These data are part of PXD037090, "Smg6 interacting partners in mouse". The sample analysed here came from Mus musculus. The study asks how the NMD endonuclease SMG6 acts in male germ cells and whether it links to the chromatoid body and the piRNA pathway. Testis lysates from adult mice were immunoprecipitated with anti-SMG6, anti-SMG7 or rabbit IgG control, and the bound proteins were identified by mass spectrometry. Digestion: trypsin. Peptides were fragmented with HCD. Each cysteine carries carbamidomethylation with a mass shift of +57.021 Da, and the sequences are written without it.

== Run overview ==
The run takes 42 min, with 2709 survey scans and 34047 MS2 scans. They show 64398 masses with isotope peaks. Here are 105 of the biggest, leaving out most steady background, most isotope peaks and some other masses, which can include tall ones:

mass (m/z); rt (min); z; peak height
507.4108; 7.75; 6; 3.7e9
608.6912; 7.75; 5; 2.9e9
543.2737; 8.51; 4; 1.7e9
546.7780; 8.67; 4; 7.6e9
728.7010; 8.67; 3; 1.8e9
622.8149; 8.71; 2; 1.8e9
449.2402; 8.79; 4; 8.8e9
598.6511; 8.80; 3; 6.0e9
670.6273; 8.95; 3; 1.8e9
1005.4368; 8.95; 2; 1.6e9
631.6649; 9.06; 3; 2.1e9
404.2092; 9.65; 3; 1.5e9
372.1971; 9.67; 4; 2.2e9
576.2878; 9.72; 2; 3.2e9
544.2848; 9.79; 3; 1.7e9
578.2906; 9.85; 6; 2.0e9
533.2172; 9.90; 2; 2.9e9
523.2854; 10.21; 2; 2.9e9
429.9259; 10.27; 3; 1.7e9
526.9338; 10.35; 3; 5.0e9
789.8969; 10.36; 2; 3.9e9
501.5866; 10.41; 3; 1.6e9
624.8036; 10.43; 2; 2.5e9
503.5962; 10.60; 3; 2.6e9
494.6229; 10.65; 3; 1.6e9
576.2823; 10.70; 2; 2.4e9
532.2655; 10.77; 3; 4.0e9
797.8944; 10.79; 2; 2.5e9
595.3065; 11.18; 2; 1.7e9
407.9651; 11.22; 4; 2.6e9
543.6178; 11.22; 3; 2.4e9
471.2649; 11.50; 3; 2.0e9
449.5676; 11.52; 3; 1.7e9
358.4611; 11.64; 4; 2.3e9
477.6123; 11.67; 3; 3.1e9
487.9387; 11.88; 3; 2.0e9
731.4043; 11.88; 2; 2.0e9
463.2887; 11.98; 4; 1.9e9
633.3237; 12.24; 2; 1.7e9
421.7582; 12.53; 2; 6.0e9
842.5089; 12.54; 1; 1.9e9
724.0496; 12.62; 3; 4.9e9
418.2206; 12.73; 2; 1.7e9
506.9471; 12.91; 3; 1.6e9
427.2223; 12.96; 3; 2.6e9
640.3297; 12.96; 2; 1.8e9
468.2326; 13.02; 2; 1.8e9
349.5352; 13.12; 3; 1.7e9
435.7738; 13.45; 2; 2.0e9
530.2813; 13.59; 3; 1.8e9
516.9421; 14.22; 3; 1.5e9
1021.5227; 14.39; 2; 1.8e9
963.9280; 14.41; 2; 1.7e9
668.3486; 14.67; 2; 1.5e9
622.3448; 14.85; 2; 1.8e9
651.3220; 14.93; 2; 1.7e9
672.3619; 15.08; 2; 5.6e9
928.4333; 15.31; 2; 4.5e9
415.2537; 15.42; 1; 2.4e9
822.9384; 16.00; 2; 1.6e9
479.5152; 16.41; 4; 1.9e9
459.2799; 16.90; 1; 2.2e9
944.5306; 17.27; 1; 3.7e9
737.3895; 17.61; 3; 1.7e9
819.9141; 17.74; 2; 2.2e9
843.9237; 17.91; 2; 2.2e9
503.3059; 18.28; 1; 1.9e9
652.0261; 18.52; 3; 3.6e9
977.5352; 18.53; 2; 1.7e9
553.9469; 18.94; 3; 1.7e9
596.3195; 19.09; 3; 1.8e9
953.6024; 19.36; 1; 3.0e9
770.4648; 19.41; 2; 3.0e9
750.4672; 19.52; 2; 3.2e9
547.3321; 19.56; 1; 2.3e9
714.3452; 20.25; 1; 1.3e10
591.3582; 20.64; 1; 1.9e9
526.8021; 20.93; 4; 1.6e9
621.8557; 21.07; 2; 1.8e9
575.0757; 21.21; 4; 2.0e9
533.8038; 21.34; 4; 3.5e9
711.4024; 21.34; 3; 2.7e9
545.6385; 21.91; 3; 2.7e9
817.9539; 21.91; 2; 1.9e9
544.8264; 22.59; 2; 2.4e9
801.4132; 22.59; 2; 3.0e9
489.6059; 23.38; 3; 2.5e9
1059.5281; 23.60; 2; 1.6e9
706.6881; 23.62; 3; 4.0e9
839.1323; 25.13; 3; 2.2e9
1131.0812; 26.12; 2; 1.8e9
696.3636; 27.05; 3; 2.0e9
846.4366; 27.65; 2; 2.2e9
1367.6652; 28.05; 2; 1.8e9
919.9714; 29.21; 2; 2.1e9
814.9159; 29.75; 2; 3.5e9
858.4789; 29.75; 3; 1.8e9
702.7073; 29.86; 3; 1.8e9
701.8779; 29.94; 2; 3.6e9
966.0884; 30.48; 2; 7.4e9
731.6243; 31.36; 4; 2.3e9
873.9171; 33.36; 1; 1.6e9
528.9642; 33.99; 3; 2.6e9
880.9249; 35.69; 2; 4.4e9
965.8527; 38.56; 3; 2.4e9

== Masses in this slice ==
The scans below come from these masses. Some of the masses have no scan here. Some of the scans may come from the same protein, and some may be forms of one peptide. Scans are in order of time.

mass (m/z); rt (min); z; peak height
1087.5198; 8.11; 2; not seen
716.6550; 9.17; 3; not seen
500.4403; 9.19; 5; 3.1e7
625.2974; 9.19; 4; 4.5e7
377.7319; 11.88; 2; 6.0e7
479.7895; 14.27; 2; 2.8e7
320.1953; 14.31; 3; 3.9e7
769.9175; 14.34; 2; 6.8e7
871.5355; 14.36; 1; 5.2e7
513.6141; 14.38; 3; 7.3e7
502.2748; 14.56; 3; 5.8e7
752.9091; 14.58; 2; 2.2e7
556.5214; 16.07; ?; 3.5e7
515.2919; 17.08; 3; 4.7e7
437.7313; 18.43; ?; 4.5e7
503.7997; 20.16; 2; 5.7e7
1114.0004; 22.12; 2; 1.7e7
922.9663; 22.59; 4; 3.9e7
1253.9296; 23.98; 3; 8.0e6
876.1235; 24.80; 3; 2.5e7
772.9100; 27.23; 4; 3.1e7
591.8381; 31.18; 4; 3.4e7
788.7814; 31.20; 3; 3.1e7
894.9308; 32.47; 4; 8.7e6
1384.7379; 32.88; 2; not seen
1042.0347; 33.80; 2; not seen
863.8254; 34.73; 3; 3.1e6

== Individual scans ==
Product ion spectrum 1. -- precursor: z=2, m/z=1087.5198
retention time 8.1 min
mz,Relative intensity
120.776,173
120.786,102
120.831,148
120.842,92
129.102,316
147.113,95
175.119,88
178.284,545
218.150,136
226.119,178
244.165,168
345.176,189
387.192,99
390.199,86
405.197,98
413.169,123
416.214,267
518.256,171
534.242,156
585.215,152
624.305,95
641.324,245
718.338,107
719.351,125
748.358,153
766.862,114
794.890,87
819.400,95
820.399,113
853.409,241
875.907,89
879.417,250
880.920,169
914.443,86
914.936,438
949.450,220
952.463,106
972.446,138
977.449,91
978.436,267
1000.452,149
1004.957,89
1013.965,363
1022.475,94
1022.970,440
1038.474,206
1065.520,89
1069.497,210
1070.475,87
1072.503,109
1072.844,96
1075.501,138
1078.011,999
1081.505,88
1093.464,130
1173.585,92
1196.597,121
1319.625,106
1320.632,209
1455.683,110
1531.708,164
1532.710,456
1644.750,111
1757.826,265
Fragment annotation: y1 175.12, y7 748.36, y8 819.40, y10 1069.50, y16 1644.75, b12-H2O 1173.59, b17-H2O(2+) 853.41, a3 244.17, parent-H2O(2+) 1078.01, int. EKS 345.18, int. SAEK 416.21, y8 iso1 820.40
Sequences that fit: {"ISAEKSGKESSSYAPSNSTSR via the M+1 peak": "75%"}

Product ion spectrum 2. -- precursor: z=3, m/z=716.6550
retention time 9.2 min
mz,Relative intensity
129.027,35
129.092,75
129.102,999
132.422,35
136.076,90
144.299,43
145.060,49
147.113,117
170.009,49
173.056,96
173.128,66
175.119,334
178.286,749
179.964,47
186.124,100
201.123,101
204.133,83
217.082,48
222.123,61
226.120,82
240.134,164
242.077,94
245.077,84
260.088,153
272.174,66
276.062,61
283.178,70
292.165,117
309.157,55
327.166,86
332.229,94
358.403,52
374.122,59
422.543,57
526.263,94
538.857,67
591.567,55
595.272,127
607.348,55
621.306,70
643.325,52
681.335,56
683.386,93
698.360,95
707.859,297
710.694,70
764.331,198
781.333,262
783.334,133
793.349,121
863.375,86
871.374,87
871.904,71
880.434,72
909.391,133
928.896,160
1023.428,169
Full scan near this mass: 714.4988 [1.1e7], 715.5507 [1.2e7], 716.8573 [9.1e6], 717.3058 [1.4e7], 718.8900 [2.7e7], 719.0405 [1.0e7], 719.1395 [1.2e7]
Fragment annotation: y1 175.12, y2 272.17, y4 595.27, y6 781.33, y7 909.39, y8 1023.43, y14(2+) 871.37, y15(2+) 928.90, b2 292.17, immonium Y 136.08
Sequences that fit: {"YKDCVETTKNQGEYCPR": "99%"}

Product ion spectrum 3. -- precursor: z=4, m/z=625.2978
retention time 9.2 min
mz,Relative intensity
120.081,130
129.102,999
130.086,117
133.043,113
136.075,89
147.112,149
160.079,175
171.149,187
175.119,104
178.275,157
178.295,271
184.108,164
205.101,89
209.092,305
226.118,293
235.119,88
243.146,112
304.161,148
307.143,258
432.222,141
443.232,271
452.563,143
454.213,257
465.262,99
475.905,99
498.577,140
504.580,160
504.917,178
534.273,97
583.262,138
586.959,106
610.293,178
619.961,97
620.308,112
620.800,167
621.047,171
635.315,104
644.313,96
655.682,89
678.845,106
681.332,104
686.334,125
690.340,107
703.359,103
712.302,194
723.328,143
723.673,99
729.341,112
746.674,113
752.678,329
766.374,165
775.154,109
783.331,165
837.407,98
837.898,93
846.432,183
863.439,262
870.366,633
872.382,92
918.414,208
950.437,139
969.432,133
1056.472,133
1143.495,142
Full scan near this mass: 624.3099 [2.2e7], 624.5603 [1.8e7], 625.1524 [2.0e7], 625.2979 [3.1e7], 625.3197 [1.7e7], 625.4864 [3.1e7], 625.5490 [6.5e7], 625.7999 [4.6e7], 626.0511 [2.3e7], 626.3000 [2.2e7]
Fragment annotation: y1 147.11, y2 307.14, y3 454.21, y4 583.26, y5 712.30, y6 783.33, y7 870.37, y8 969.43, y9 1056.47, y10 1143.50, y17(2+) 950.44, y21(3+) 752.68, b2 243.15, b4 443.23, b13(3+) 452.56, y1-H2O 129.10, y1-NH3 130.09, b2-NH3 226.12, parent-H2O(4+) 620.80, parent-NH3(4+) 621.05, immonium F 120.08, immonium C(cam) 133.04
Sequences that fit: {"NKAEGVKEHAGPHSSVSAEEFCK": "99%"}

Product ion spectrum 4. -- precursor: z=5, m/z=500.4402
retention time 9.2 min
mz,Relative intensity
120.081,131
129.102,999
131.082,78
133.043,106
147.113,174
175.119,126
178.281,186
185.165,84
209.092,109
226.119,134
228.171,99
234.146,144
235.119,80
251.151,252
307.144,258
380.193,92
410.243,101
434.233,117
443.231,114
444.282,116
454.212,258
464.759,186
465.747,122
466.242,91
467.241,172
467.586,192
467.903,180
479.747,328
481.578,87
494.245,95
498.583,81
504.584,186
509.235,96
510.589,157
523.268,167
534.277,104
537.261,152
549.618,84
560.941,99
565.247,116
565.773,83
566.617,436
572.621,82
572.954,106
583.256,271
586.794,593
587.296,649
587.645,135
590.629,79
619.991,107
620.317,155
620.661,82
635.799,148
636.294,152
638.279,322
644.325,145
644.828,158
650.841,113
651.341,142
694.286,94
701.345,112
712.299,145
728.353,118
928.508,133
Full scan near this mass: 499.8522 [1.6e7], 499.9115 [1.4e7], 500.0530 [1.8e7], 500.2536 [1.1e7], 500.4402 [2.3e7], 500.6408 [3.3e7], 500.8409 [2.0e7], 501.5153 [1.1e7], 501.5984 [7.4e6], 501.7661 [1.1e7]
Same neutral mass as scan 3, at another charge and at about the same time. Recurring here: that scan's y1, y2, y3, y4 and y5.
Fragment annotation: y1 147.11, y2 307.14, y3 454.21, y4 583.26, y5 712.30, b14(3+) 481.58, b15(3+) 510.59, b17(3+) 572.62, y1-H2O 129.10, y4-H2O 565.25, y5-H2O 694.29, b2-NH3 226.12, immonium F 120.08, immonium C(cam) 133.04, b17(3+) iso1 572.95
Sequences that fit: {"NKAEGVKEHAGPHSSVSAEEFCK": "90%"}

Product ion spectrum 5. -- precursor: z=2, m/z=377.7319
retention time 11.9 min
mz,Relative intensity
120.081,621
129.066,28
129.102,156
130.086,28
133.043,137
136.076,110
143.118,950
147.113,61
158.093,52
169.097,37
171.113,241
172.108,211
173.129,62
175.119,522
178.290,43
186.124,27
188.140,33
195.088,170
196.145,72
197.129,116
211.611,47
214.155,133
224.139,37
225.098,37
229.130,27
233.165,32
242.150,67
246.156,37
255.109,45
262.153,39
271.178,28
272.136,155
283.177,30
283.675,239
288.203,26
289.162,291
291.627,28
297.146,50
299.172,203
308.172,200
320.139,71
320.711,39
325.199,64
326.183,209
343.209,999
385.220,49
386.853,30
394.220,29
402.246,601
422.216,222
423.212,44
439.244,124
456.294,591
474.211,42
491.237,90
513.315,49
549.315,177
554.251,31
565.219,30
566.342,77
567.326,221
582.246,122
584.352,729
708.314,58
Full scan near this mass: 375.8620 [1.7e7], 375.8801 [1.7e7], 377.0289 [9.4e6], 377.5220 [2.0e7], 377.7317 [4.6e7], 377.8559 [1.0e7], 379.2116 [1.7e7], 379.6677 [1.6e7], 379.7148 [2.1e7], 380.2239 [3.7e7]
Fragment annotation: y1 175.12, y2 246.16, y3 343.21, y4 456.29, y5 584.35, b2 171.11, b3 299.17, y1-NH3 158.09, y2-NH3 229.13, y3-H2O 325.20, y3-NH3 326.18, y5-NH3 567.33, a2 143.12, a3 271.18, int. PA 169.10, int. LQ-CO 214.16, int. LQ 242.15
Sequences that fit: {"GLQIPAR": "99%"}

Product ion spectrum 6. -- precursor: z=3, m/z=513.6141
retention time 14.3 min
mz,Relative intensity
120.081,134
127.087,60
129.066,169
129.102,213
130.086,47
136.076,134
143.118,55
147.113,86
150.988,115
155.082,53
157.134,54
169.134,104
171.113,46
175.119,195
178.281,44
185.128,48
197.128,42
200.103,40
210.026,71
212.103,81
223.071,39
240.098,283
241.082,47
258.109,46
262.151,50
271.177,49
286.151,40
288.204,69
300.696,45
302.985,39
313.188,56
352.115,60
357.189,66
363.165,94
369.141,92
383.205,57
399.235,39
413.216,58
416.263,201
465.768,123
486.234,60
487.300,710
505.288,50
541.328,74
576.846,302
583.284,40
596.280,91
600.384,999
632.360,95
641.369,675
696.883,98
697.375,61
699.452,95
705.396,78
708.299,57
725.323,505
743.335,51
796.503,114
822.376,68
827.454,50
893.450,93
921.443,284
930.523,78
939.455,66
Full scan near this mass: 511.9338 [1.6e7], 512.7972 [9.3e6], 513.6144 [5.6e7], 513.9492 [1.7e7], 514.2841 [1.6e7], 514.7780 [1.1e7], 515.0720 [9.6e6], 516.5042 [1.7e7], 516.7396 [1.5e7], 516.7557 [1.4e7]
Fragment annotation: y1 175.12, y2 288.20, y3 416.26, y4 487.30, y5 600.38, y5(2+) 300.70, y6 699.45, y7 796.50, y9(2+) 541.33, y10(2+) 576.85, y11(2+) 641.37, y12(2+) 705.40, b2 258.11, b6 743.34, b8 939.46, y2-NH3 271.18, y3-NH3 399.24, y11-H2O(2+) 632.36, y12-NH3(2+) 696.88, b2-H2O 240.10, b2-NH3 241.08, b3-H2O 369.14, b5-H2O 596.28, b6-H2O 725.32, b6-H2O(2+) 363.17, b7-H2O 822.38, b8-H2O 921.44, int. LA-CO 157.13, int. PV-CO 169.13, int. LA 185.13, int. PV 197.13, int. AQ 200.10, int. RE 286.15, int. LAQ 313.19, int. EAR 357.19, int. REP 383.21, int. EARE 486.23
Sequences that fit: {"EQEAREPVLAQLR": "99%"}

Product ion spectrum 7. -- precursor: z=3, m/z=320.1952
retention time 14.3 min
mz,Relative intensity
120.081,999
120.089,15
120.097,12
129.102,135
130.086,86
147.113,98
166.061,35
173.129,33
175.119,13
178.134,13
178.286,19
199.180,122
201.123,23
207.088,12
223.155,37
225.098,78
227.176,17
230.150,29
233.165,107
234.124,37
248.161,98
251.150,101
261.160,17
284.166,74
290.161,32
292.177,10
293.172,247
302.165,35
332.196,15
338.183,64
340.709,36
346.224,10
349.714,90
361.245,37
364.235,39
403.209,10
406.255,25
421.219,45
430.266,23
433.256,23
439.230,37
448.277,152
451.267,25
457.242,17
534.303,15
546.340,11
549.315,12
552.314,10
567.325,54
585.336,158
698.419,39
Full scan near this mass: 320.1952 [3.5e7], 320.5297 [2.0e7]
Fragment annotation: y1 147.11, y2 248.16, y3 361.25, y4 448.28, y5 585.34, y5(2+) 293.17, y6 698.42, y6(2+) 349.71, y7(2+) 406.26, b2 261.16, y1-H2O 129.10, y1-NH3 130.09, y2-H2O 230.15, y4-H2O 430.27, y5-H2O 567.33, y5-H2O(2+) 284.17, y6-H2O(2+) 340.71, a2 233.17, int. SL-CO 173.13, int. LL-CO 199.18, int. SL 201.12, int. HS-H2O 207.09, int. LH-CO 223.16, int. HS 225.10, int. LL 227.18, int. LH 251.15, int. LHS 338.18, int. LLH 364.24, int. HSLT 439.23, int. LLHS 451.27, immonium F 120.08
Sequences that fit: {"FLLHSLTK": "99%"}

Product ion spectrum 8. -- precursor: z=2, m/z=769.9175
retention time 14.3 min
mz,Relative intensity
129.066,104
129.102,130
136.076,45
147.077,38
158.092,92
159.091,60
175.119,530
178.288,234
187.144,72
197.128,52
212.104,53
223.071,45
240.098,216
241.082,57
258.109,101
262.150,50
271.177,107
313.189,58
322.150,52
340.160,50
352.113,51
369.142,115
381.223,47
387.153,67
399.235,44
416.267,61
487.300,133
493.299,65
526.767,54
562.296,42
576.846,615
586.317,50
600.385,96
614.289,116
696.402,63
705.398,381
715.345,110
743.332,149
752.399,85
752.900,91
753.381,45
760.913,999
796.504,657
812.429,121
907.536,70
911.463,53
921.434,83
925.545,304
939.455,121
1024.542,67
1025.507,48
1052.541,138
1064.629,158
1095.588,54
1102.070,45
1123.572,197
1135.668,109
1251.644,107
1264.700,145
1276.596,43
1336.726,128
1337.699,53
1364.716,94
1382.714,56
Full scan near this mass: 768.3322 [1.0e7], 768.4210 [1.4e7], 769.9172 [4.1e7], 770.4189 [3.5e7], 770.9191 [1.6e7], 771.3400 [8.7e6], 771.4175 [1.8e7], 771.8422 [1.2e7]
Same neutral mass as scan 6, in a different charge state and at about the same time. Recurring here: that scan's b8, y1, y3, y4, y5, y7, y10(2+) and y12(2+).
Fragment annotation: y1 175.12, y3 416.27, y4 487.30, y5 600.39, y7 796.50, y8 925.55, y10(2+) 576.85, y12(2+) 705.40, b2 258.11, b3 387.15, b5 614.29, b6 743.33, b8 939.46, b9 1052.54, b9(2+) 526.77, b10 1123.57, b10(2+) 562.30, b11 1251.64, b12 1364.72, y1-NH3 158.09, y2-NH3 271.18, y3-NH3 399.24, y8-H2O 907.54, y9-NH3 1064.63, y10-NH3 1135.67, y11-NH3 1264.70, b2-H2O 240.10, b2-NH3 241.08, b3-H2O 369.14, b8-H2O 921.43, a8 911.46, a9 1024.54, a12 1336.73, parent-H2O(2+) 760.91, int. PV 197.13, int. LAQ 313.19
Sequences that fit: {"EQEAREPVLAQLR": "99%"}

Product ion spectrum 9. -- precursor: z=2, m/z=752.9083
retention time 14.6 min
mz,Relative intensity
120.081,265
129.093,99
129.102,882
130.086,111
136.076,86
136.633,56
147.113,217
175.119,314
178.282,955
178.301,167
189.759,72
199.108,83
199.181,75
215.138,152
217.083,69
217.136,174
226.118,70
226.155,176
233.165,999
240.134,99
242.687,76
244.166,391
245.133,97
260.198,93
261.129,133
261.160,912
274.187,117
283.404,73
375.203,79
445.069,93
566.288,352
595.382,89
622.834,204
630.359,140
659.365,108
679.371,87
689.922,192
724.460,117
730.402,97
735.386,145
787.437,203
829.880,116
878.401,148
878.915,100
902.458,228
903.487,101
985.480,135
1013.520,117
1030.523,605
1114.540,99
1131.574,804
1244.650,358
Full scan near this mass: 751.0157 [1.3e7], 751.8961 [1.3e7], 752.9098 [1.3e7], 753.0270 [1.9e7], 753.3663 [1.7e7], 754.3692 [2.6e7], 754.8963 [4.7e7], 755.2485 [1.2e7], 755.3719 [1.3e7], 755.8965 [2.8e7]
Fragment annotation: y1 147.11, y2 260.20, y6 787.44, y7 902.46, y9 1030.52, y10 1131.57, y10(2+) 566.29, y11 1244.65, y11(2+) 622.83, y12(2+) 679.37, b2 261.16, y1-H2O 129.10, y1-NH3 130.09, y10-NH3 1114.54, a2 233.17, int. IT 215.14, immonium F 120.08
Sequences that fit: {"FLITGADQNRELK": "99%"}

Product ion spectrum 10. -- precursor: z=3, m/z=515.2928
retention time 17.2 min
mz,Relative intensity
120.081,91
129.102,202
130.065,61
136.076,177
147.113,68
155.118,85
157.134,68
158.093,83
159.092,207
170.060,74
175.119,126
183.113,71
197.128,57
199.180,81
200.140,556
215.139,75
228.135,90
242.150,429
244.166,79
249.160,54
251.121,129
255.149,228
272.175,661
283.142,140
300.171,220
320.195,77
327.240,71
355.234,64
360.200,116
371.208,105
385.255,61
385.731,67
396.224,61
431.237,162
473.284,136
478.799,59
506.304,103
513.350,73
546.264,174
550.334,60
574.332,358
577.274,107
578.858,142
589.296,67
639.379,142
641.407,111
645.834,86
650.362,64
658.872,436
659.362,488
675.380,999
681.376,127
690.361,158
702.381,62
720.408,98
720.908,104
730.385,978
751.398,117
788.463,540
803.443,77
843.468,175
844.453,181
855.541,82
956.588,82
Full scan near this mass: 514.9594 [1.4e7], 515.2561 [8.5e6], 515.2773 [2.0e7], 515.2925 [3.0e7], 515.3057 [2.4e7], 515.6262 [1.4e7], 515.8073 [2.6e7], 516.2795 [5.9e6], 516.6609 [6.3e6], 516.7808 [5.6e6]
Fragment annotation: y1 175.12, y2 272.18, y3 385.26, y4 513.35, y5 641.41, y7 855.54, y8 956.59, y8(2+) 478.80, y10(2+) 578.86, y11(2+) 658.87, b2 228.14, y1-NH3 158.09, y11-NH3(2+) 650.36, a2 200.14
Sequences that fit: {"NICSLTTIQKIPR": "99%"}

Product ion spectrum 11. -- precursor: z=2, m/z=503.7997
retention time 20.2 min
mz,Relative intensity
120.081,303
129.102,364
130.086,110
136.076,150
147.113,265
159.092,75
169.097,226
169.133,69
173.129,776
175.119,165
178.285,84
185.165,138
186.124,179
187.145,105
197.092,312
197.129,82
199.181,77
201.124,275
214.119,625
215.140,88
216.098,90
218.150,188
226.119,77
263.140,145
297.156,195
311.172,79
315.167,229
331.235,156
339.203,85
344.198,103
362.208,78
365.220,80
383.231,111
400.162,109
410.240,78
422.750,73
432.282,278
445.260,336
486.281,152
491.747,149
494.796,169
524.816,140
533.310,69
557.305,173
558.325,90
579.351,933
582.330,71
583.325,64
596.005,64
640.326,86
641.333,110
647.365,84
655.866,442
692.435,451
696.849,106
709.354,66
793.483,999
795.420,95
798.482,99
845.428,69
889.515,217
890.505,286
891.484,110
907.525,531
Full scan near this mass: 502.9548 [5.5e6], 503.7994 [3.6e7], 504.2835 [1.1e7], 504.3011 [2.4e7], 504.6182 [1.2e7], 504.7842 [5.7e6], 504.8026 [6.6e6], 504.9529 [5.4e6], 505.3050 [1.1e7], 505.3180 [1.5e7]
Fragment annotation: y1 147.11, y2 218.15, y3 331.24, y4 432.28, y5 579.35, y6 692.44, y7 793.48, y8 907.53, b2 214.12, b3 315.17, y1-H2O 129.10, y1-NH3 130.09, y2-NH3 201.12, y8-H2O 889.52, y8-NH3 890.51, y8-H2O(2+) 445.26, b2-NH3 197.09, b3-H2O 297.16, b4-H2O 410.24, b5-H2O 557.31, a2 186.12, parent-H2O(2+) 494.80, int. TL-CO 187.15, int. TL-H2O 197.13, int. TL 215.14, int. NT 216.10, int. TLF-H2O 344.20, int. TLF 362.21, immonium F 120.08
Sequences that fit: {"VNTLFTLAK": "99%"}

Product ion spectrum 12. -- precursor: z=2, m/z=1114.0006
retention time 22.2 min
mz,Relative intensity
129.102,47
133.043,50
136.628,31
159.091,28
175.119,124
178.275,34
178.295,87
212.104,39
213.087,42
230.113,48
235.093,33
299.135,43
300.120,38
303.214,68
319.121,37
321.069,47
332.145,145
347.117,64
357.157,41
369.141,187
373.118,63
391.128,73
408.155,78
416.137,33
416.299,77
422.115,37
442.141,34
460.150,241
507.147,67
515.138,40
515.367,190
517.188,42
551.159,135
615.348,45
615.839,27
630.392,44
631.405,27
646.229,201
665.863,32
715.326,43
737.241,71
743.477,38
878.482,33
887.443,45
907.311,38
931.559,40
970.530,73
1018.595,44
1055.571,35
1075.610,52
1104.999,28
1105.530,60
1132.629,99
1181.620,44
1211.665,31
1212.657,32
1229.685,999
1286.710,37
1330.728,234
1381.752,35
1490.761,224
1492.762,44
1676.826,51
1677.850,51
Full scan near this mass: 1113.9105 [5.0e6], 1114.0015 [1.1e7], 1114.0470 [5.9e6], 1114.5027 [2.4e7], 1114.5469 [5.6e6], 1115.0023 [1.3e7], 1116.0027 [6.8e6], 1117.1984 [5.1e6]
Fragment annotation: y1 175.12, y2 303.21, y3 416.30, y4 515.37, y5 630.39, y6 743.48, y8 931.56, y9 1018.60, y10 1075.61, y11 1132.63, y12 1229.69, y12(2+) 615.35, y13 1330.73, y13(2+) 665.86, y14 1490.76, y15 1676.83, b3 391.13, b4 551.16, b5 737.24, y12-H2O 1211.67, y12-NH3 1212.66, b2-H2O 213.09, b3-H2O 373.12, parent-H2O(2+) 1105.00, int. PGG 212.10, int. PGGS 299.14, int. CW-CO 319.12, int. CC 321.07, int. CW 347.12, int. TCC 422.12, int. CCW 507.15, immonium C(cam) 133.04, immonium W 159.09
Sequences that fit: {"[+42.0106]-STCCWCTPGGSSTIDVLKR": "99%"}

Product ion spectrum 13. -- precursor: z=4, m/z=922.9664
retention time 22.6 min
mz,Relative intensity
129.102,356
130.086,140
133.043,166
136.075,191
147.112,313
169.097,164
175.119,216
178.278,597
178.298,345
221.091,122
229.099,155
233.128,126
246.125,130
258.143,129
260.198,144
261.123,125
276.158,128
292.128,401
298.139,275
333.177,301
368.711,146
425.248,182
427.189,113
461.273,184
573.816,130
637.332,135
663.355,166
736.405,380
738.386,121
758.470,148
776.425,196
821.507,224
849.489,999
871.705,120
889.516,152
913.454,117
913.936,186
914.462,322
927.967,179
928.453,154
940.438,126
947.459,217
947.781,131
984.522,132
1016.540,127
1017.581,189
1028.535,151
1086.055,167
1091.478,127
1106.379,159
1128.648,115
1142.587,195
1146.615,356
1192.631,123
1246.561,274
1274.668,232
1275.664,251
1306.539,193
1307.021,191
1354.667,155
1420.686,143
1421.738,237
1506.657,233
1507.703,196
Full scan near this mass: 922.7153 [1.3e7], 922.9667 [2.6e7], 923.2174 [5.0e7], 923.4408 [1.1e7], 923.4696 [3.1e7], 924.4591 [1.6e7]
Fragment annotation: y1 147.11, y2 260.20, y8 758.47, y12 1128.65, y20(2+) 927.97, y21(2+) 984.52, y24(2+) 1142.59, b5 637.33, b6 736.41, b6(2+) 368.71, b7 849.49, b7(2+) 425.25, b9 1017.58, b10 1146.62, b10(2+) 573.82, b11 1275.66, y1-H2O 129.10, y1-NH3 130.09, int. SLG 258.14, int. PAE 298.14
Sequences that fit: {"LRHTEVLPAEEENDSLGTESSHGAGALESAAGVLIK via the M+1 peak": "75%", "LRHTEVLPAEEEN[+0.9840]DSLGTESSHGAGALESAAGVLIK": "10%"}

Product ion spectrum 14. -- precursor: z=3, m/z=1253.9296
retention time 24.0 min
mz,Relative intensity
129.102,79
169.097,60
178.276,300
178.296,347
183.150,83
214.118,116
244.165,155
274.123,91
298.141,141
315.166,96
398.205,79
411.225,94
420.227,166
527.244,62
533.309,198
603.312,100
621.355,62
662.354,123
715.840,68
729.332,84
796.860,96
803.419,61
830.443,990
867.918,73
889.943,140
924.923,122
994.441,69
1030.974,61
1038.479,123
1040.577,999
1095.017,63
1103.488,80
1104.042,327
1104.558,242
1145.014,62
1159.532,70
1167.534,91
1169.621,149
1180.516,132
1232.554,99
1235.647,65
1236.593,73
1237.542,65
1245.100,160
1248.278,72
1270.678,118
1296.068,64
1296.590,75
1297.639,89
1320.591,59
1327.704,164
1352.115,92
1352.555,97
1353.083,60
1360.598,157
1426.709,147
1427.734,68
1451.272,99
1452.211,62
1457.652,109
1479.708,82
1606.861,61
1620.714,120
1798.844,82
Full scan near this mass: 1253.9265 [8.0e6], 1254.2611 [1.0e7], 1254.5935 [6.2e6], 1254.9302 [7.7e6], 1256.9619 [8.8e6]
Fragment annotation: y3 420.23, y4 533.31, y5 662.35, y7 830.44, y9 1040.58, y10 1169.62, y12 1426.71, y15 1798.84, b2 214.12, b3 315.17, b11 1320.59, b12 1457.65, b12(2+) 729.33, b13 1620.71, b15(2+) 924.92, b17(2+) 1038.48, b19(2+) 1167.53, b21(2+) 1296.07, b22(2+) 1360.60, y1-H2O 129.10, b3-NH3 298.14, b4-H2O 398.21, b5-H2O 527.24, int. PA 169.10, int. LC 274.12, int. LPAE 411.23, int. PLPAEL 621.36
Sequences that fit: {"VNTTEEENFKQHYIDLNEEEQEPLPAELCLK": "99%"}

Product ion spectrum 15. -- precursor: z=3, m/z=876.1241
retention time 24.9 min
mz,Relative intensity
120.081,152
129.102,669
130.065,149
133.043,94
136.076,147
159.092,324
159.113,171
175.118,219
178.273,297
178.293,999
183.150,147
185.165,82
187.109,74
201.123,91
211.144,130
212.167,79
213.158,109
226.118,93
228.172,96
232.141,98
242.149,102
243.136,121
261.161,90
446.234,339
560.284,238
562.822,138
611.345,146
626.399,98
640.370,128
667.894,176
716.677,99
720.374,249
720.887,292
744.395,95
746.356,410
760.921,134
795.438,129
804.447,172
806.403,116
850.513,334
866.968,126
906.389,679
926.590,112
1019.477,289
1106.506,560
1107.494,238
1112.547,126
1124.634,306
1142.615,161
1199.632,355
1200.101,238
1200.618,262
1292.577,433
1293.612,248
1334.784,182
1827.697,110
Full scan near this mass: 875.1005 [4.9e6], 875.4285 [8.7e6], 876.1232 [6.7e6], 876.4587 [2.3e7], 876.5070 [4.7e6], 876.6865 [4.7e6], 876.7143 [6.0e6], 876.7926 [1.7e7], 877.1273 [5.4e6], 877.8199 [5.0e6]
Fragment annotation: y1 175.12, y4 446.23, y5 560.28, y6 746.36, y7 906.39, y8 1019.48, y9 1106.51, y10 1292.58, y21(2+) 1200.10, b2 228.17, b5 626.40, b11 1124.63, b11(2+) 562.82, b12(2+) 611.35, b13 1334.78, b13(2+) 667.89, b14(2+) 760.92, b15(2+) 804.45, b2-NH3 211.14, b15-H2O(2+) 795.44, int. SL 201.12, immonium C(cam) 133.04, immonium W 159.09
Sequences that fit: {"VKIERPGGSLSPIWSICWNPSSR": "99%"}

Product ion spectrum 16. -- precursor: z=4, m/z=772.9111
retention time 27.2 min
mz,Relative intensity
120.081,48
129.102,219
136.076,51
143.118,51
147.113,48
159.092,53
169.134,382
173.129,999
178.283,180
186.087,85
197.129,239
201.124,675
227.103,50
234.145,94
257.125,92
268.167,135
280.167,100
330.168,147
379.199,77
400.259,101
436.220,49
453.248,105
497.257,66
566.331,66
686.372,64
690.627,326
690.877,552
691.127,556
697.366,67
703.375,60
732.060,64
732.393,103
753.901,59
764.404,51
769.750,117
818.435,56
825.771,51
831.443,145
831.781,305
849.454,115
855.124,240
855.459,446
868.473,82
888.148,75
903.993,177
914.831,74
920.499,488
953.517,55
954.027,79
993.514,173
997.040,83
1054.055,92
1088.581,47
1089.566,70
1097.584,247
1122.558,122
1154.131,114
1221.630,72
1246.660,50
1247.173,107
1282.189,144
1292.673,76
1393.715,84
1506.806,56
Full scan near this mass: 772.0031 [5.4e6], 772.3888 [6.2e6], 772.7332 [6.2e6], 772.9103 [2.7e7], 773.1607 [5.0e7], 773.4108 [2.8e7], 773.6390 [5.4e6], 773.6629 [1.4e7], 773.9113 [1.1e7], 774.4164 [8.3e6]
Fragment annotation: y1 147.11, y2 234.15, y7 849.45, y9 993.51, y9(2+) 497.26, y10 1122.56, y11 1221.63, y12 1292.67, y13 1393.72, y13(2+) 697.37, y14 1506.81, y14(2+) 753.90, y16(2+) 868.47, y17(2+) 903.99, y18(2+) 953.52, y19(2+) 997.04, y20(2+) 1054.06, y21(2+) 1097.58, y21(3+) 732.06, y22(2+) 1154.13, y22(3+) 769.75, y24(2+) 1246.66, y24(3+) 831.44, y25(2+) 1282.19, y25(3+) 855.12, y26(3+) 888.15, y27(3+) 920.50, y27(4+) 690.63, b2 201.12, b3 330.17, y1-H2O 129.10, y21-H2O(2+) 1088.58, b8-H2O 764.40, a2 173.13, int. PV-CO 169.13, int. GQ 186.09, int. PV 197.13, int. EP 227.10, int. AGQ 257.13, int. PVA 268.17, int. VATK 400.26, int. PVAGQ 453.25, int. PVAGQL 566.33, y27(4+) iso1 690.88, y27(4+) iso2 691.13, y21(3+) iso1 732.39, y24(3+) iso1 831.78, y25(3+) iso1 855.46, y18(2+) iso1 954.03
Sequences that fit: {"SLEPVAGQLSNSVATKLTAVEGSMKENISK": "99%"}

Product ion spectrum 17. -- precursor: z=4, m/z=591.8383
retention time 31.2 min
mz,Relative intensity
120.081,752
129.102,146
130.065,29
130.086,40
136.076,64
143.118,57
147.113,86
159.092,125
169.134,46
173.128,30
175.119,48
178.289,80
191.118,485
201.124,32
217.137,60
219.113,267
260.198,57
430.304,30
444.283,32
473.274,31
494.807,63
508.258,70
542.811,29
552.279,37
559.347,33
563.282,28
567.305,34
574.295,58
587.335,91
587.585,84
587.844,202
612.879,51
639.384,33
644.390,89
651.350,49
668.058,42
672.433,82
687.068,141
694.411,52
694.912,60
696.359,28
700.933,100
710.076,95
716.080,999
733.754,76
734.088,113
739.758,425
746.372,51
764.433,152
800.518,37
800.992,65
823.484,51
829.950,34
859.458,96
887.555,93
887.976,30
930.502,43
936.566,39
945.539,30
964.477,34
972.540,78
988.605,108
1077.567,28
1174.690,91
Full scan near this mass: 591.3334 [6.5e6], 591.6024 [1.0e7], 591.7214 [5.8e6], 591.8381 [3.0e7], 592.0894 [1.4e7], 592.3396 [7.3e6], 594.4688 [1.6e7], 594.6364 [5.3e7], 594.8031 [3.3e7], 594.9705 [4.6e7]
Fragment annotation: y1 147.11, y2 260.20, y4 430.30, y5 559.35, y6 672.43, y7 800.52, y8 887.56, y8(2+) 444.28, y9 988.61, y9(2+) 494.81, y10 1174.69, y10(2+) 587.84, y11(2+) 644.39, y12(2+) 700.93, y14(2+) 800.99, y18(3+) 668.06, y19(3+) 687.07, y20(3+) 716.08, y21(3+) 739.76, b2 219.11, b10 964.48, b11 1077.57, y1-H2O 129.10, y1-NH3 130.09, a2 191.12, parent-H2O(4+) 587.34, parent-NH3(4+) 587.59, int. SI-CO 173.13, int. SI 201.12, immonium F 120.08, immonium W 159.09
Sequences that fit: {"FASGSADKSIIIWTSKLEGILK": "90%"}

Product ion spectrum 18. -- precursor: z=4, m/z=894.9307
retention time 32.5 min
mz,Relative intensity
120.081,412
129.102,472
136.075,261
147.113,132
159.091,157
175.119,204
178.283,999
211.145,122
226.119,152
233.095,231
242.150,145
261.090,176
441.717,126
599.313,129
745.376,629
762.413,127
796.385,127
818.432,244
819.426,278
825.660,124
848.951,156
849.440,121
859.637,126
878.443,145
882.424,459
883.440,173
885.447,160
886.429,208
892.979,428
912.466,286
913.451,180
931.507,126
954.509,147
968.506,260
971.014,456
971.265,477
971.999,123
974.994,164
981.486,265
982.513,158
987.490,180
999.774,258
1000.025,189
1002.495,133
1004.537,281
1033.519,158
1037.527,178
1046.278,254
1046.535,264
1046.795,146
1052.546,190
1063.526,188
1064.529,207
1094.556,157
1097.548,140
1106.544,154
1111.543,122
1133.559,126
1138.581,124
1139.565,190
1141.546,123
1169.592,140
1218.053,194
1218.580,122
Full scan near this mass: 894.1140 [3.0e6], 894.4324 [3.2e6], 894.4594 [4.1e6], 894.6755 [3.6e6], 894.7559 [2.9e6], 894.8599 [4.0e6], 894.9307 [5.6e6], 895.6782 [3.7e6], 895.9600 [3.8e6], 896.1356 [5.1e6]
Fragment annotation: y1 175.12, y6 745.38, y7 882.42, y7(2+) 441.72, y8 981.49, y9 1094.56, y15(2+) 892.98, y19(2+) 1169.59, b2 261.09, a2 233.10, immonium F 120.08, immonium Y 136.08
Sequences that fit: {"MEQNNCSFQVFDKYPGIYLFLVHPNEMVR via the M+1 peak": "85%"}

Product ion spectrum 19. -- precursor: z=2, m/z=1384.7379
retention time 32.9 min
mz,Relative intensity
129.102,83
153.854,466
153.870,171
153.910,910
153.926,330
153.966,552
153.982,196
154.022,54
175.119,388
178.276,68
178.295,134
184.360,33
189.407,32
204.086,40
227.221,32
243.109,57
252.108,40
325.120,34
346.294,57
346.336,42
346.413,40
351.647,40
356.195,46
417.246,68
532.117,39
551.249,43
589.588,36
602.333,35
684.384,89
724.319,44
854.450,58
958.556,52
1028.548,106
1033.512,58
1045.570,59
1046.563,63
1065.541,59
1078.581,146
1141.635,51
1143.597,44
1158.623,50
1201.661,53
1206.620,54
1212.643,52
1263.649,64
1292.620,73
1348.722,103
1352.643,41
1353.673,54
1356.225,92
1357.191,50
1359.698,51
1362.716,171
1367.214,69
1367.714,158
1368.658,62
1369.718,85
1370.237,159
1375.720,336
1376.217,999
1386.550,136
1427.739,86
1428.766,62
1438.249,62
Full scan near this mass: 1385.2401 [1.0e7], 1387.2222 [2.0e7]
Fragment annotation: y1 175.12, y3 417.25, y9 958.56, y10 1045.57, y20(2+) 1078.58, y25(2+) 1356.23, b3 243.11, b4 356.20, b8 854.45, y6-NH3 684.38, y10-NH3 1028.55, y11-NH3 1141.64, y14-NH3 1427.74, b7-NH3 724.32, b10-H2O 1065.54, parent-H2O(2+) 1375.72, parent-NH3(2+) 1376.22
Sequences that fit: {"GGQLQEQLTQQLSQALSSAVAGRLER": "90%"}

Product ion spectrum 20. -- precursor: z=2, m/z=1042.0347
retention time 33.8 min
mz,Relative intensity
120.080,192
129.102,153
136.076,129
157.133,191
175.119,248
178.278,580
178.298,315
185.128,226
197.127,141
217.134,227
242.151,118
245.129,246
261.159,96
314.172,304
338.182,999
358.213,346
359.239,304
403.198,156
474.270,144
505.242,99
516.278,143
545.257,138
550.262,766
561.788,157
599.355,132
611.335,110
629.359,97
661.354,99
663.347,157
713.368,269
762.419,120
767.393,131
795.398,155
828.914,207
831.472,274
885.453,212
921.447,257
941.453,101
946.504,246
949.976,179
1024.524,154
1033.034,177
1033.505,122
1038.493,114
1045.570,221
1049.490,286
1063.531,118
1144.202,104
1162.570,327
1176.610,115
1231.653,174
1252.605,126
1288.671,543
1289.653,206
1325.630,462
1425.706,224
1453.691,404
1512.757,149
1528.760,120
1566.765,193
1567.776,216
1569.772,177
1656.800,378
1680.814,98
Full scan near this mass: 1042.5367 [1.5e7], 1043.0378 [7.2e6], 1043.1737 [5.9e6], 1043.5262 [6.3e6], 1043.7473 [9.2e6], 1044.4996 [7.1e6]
Fragment annotation: y1 175.12, y3 359.24, y4 474.27, y7 831.47, y8 946.50, y9 1045.57, y10 1231.65, y11 1288.67, y12 1425.71, y12(2+) 713.37, y13 1512.76, y14 1569.77, y15 1656.80, y15(2+) 828.91, y16(2+) 885.45, y17(2+) 949.98, b2 185.13, b3 314.17, b8 795.40, b10 1038.49, b12 1252.61, y17-NH3(2+) 941.45, a2 157.13, parent-H2O(2+) 1033.03, parent-NH3(2+) 1033.51, int. MLI 358.21
Sequences that fit: {"AIEISGSHGWVDMLIDIAR": "99%"}
Further peaks fit a co-eluting peptide: ASPFLLQYIQEEIPDYR, 2+, precursor 1041.53. Ions: y2 338.18, b4 403.20, b5 516.28, y4 550.26, y5 663.35, y8 1049.49, y9 1162.57, y10 1325.63, y11 1453.69

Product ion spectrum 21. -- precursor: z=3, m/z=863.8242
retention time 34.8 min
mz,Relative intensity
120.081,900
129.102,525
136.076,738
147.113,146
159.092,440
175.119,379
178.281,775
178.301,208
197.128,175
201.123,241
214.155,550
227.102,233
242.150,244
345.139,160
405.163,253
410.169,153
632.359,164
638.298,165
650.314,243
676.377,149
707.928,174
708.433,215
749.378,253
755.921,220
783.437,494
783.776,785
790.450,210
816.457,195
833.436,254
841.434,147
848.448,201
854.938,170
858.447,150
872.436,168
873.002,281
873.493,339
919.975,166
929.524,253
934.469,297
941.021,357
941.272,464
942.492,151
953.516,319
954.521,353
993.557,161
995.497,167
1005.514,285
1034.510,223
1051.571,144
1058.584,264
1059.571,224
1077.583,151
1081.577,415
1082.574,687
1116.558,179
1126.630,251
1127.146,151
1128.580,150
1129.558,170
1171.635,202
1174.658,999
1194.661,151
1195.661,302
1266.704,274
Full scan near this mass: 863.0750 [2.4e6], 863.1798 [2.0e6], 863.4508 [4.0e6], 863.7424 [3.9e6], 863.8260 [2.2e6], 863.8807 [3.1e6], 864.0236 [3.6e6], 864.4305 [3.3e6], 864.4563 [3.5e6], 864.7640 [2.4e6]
Fragment annotation: y1 175.12, y6 632.36, y8 833.44, y9 934.47, y10 1005.51, y16(2+) 816.46, y23(2+) 1174.66, y23(3+) 783.44, b2 242.15, y11-H2O 1116.56, a2 214.16, y23(3+) iso1 783.78
Sequences that fit: {"QIPPAVVRPLIVATEATSNVLGGMR": "90%"}

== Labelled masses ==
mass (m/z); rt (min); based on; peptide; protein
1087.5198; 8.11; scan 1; ISAEKSGKESSSYAPSNSTSR via the M+1 peak (uncertain); Setx, if the peptide is right
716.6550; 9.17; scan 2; YKDCVETTKNQGEYCPR; Setx
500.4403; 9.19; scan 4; NKAEGVKEHAGPHSSVSAEEFCK; Setx
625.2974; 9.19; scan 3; NKAEGVKEHAGPHSSVSAEEFCK; Setx
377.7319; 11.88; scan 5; GLQIPAR; Ift122
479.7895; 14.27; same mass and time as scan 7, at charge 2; FLLHSLTK; Ift122
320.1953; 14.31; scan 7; FLLHSLTK; Ift122
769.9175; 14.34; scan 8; EQEAREPVLAQLR; Edc4
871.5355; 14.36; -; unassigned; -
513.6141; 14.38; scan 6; EQEAREPVLAQLR; Edc4
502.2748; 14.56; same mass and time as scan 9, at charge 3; FLITGADQNRELK; Edc4
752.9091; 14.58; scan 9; FLITGADQNRELK; Edc4
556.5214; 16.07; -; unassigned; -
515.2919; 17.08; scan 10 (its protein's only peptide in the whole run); NICSLTTIQKIPR; Wipi2 (rests on one peptide)
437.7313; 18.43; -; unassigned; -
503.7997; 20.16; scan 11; VNTLFTLAK; Ift122
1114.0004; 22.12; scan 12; [+42.0106]-STCCWCTPGGSSTIDVLKR; Setx
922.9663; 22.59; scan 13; LRHTEVLPAEEENDSLGTESSHGAGALESAAGVLIK via the M+1 peak (uncertain); Edc4
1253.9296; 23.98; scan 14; VNTTEEENFKQHYIDLNEEEQEPLPAELCLK; Setx
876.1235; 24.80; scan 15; VKIERPGGSLSPIWSICWNPSSR; a variant or close relative of Ift122
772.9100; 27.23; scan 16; SLEPVAGQLSNSVATKLTAVEGSMKENISK; Edc4
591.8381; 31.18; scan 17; FASGSADKSIIIWTSKLEGILK; Ift122
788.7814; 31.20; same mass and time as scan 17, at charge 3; FASGSADKSIIIWTSKLEGILK; Ift122
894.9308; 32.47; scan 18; MEQNNCSFQVFDKYPGIYLFLVHPNEMVR via the M+1 peak; Setx
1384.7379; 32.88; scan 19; GGQLQEQLTQQLSQALSSAVAGRLER; Edc4
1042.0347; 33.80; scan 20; AIEISGSHGWVDMLIDIAR; Ift122
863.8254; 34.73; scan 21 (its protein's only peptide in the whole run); QIPPAVVRPLIVATEATSNVLGGMR; Atg2b (rests on one peptide)

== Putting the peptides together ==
- Scans 2, 3, 4, 12, 14 and 18: 5 peptides of Probable helicase senataxin (Setx, A2AKX3). These scans cover residues 2-20, 140-168, 659-689, 1123-1145 and 1531-1547 of its 2646 residues. Scan 1 may belong here too.
- Scans 5, 7, 11, 15, 17 and 20: 6 peptides of Intraflagellar transport protein 122 homolog (Ift122, Q6NWV3) or of its close relatives.
- Scans 6, 8, 9, 13, 16 and 19: 5 peptides of Enhancer of mRNA-decapping protein 4 (Edc4, Q3UJB9). These scans cover residues 369-381, 472-507, 1021-1046, 1063-1092 and 1168-1180 of its 1406 residues.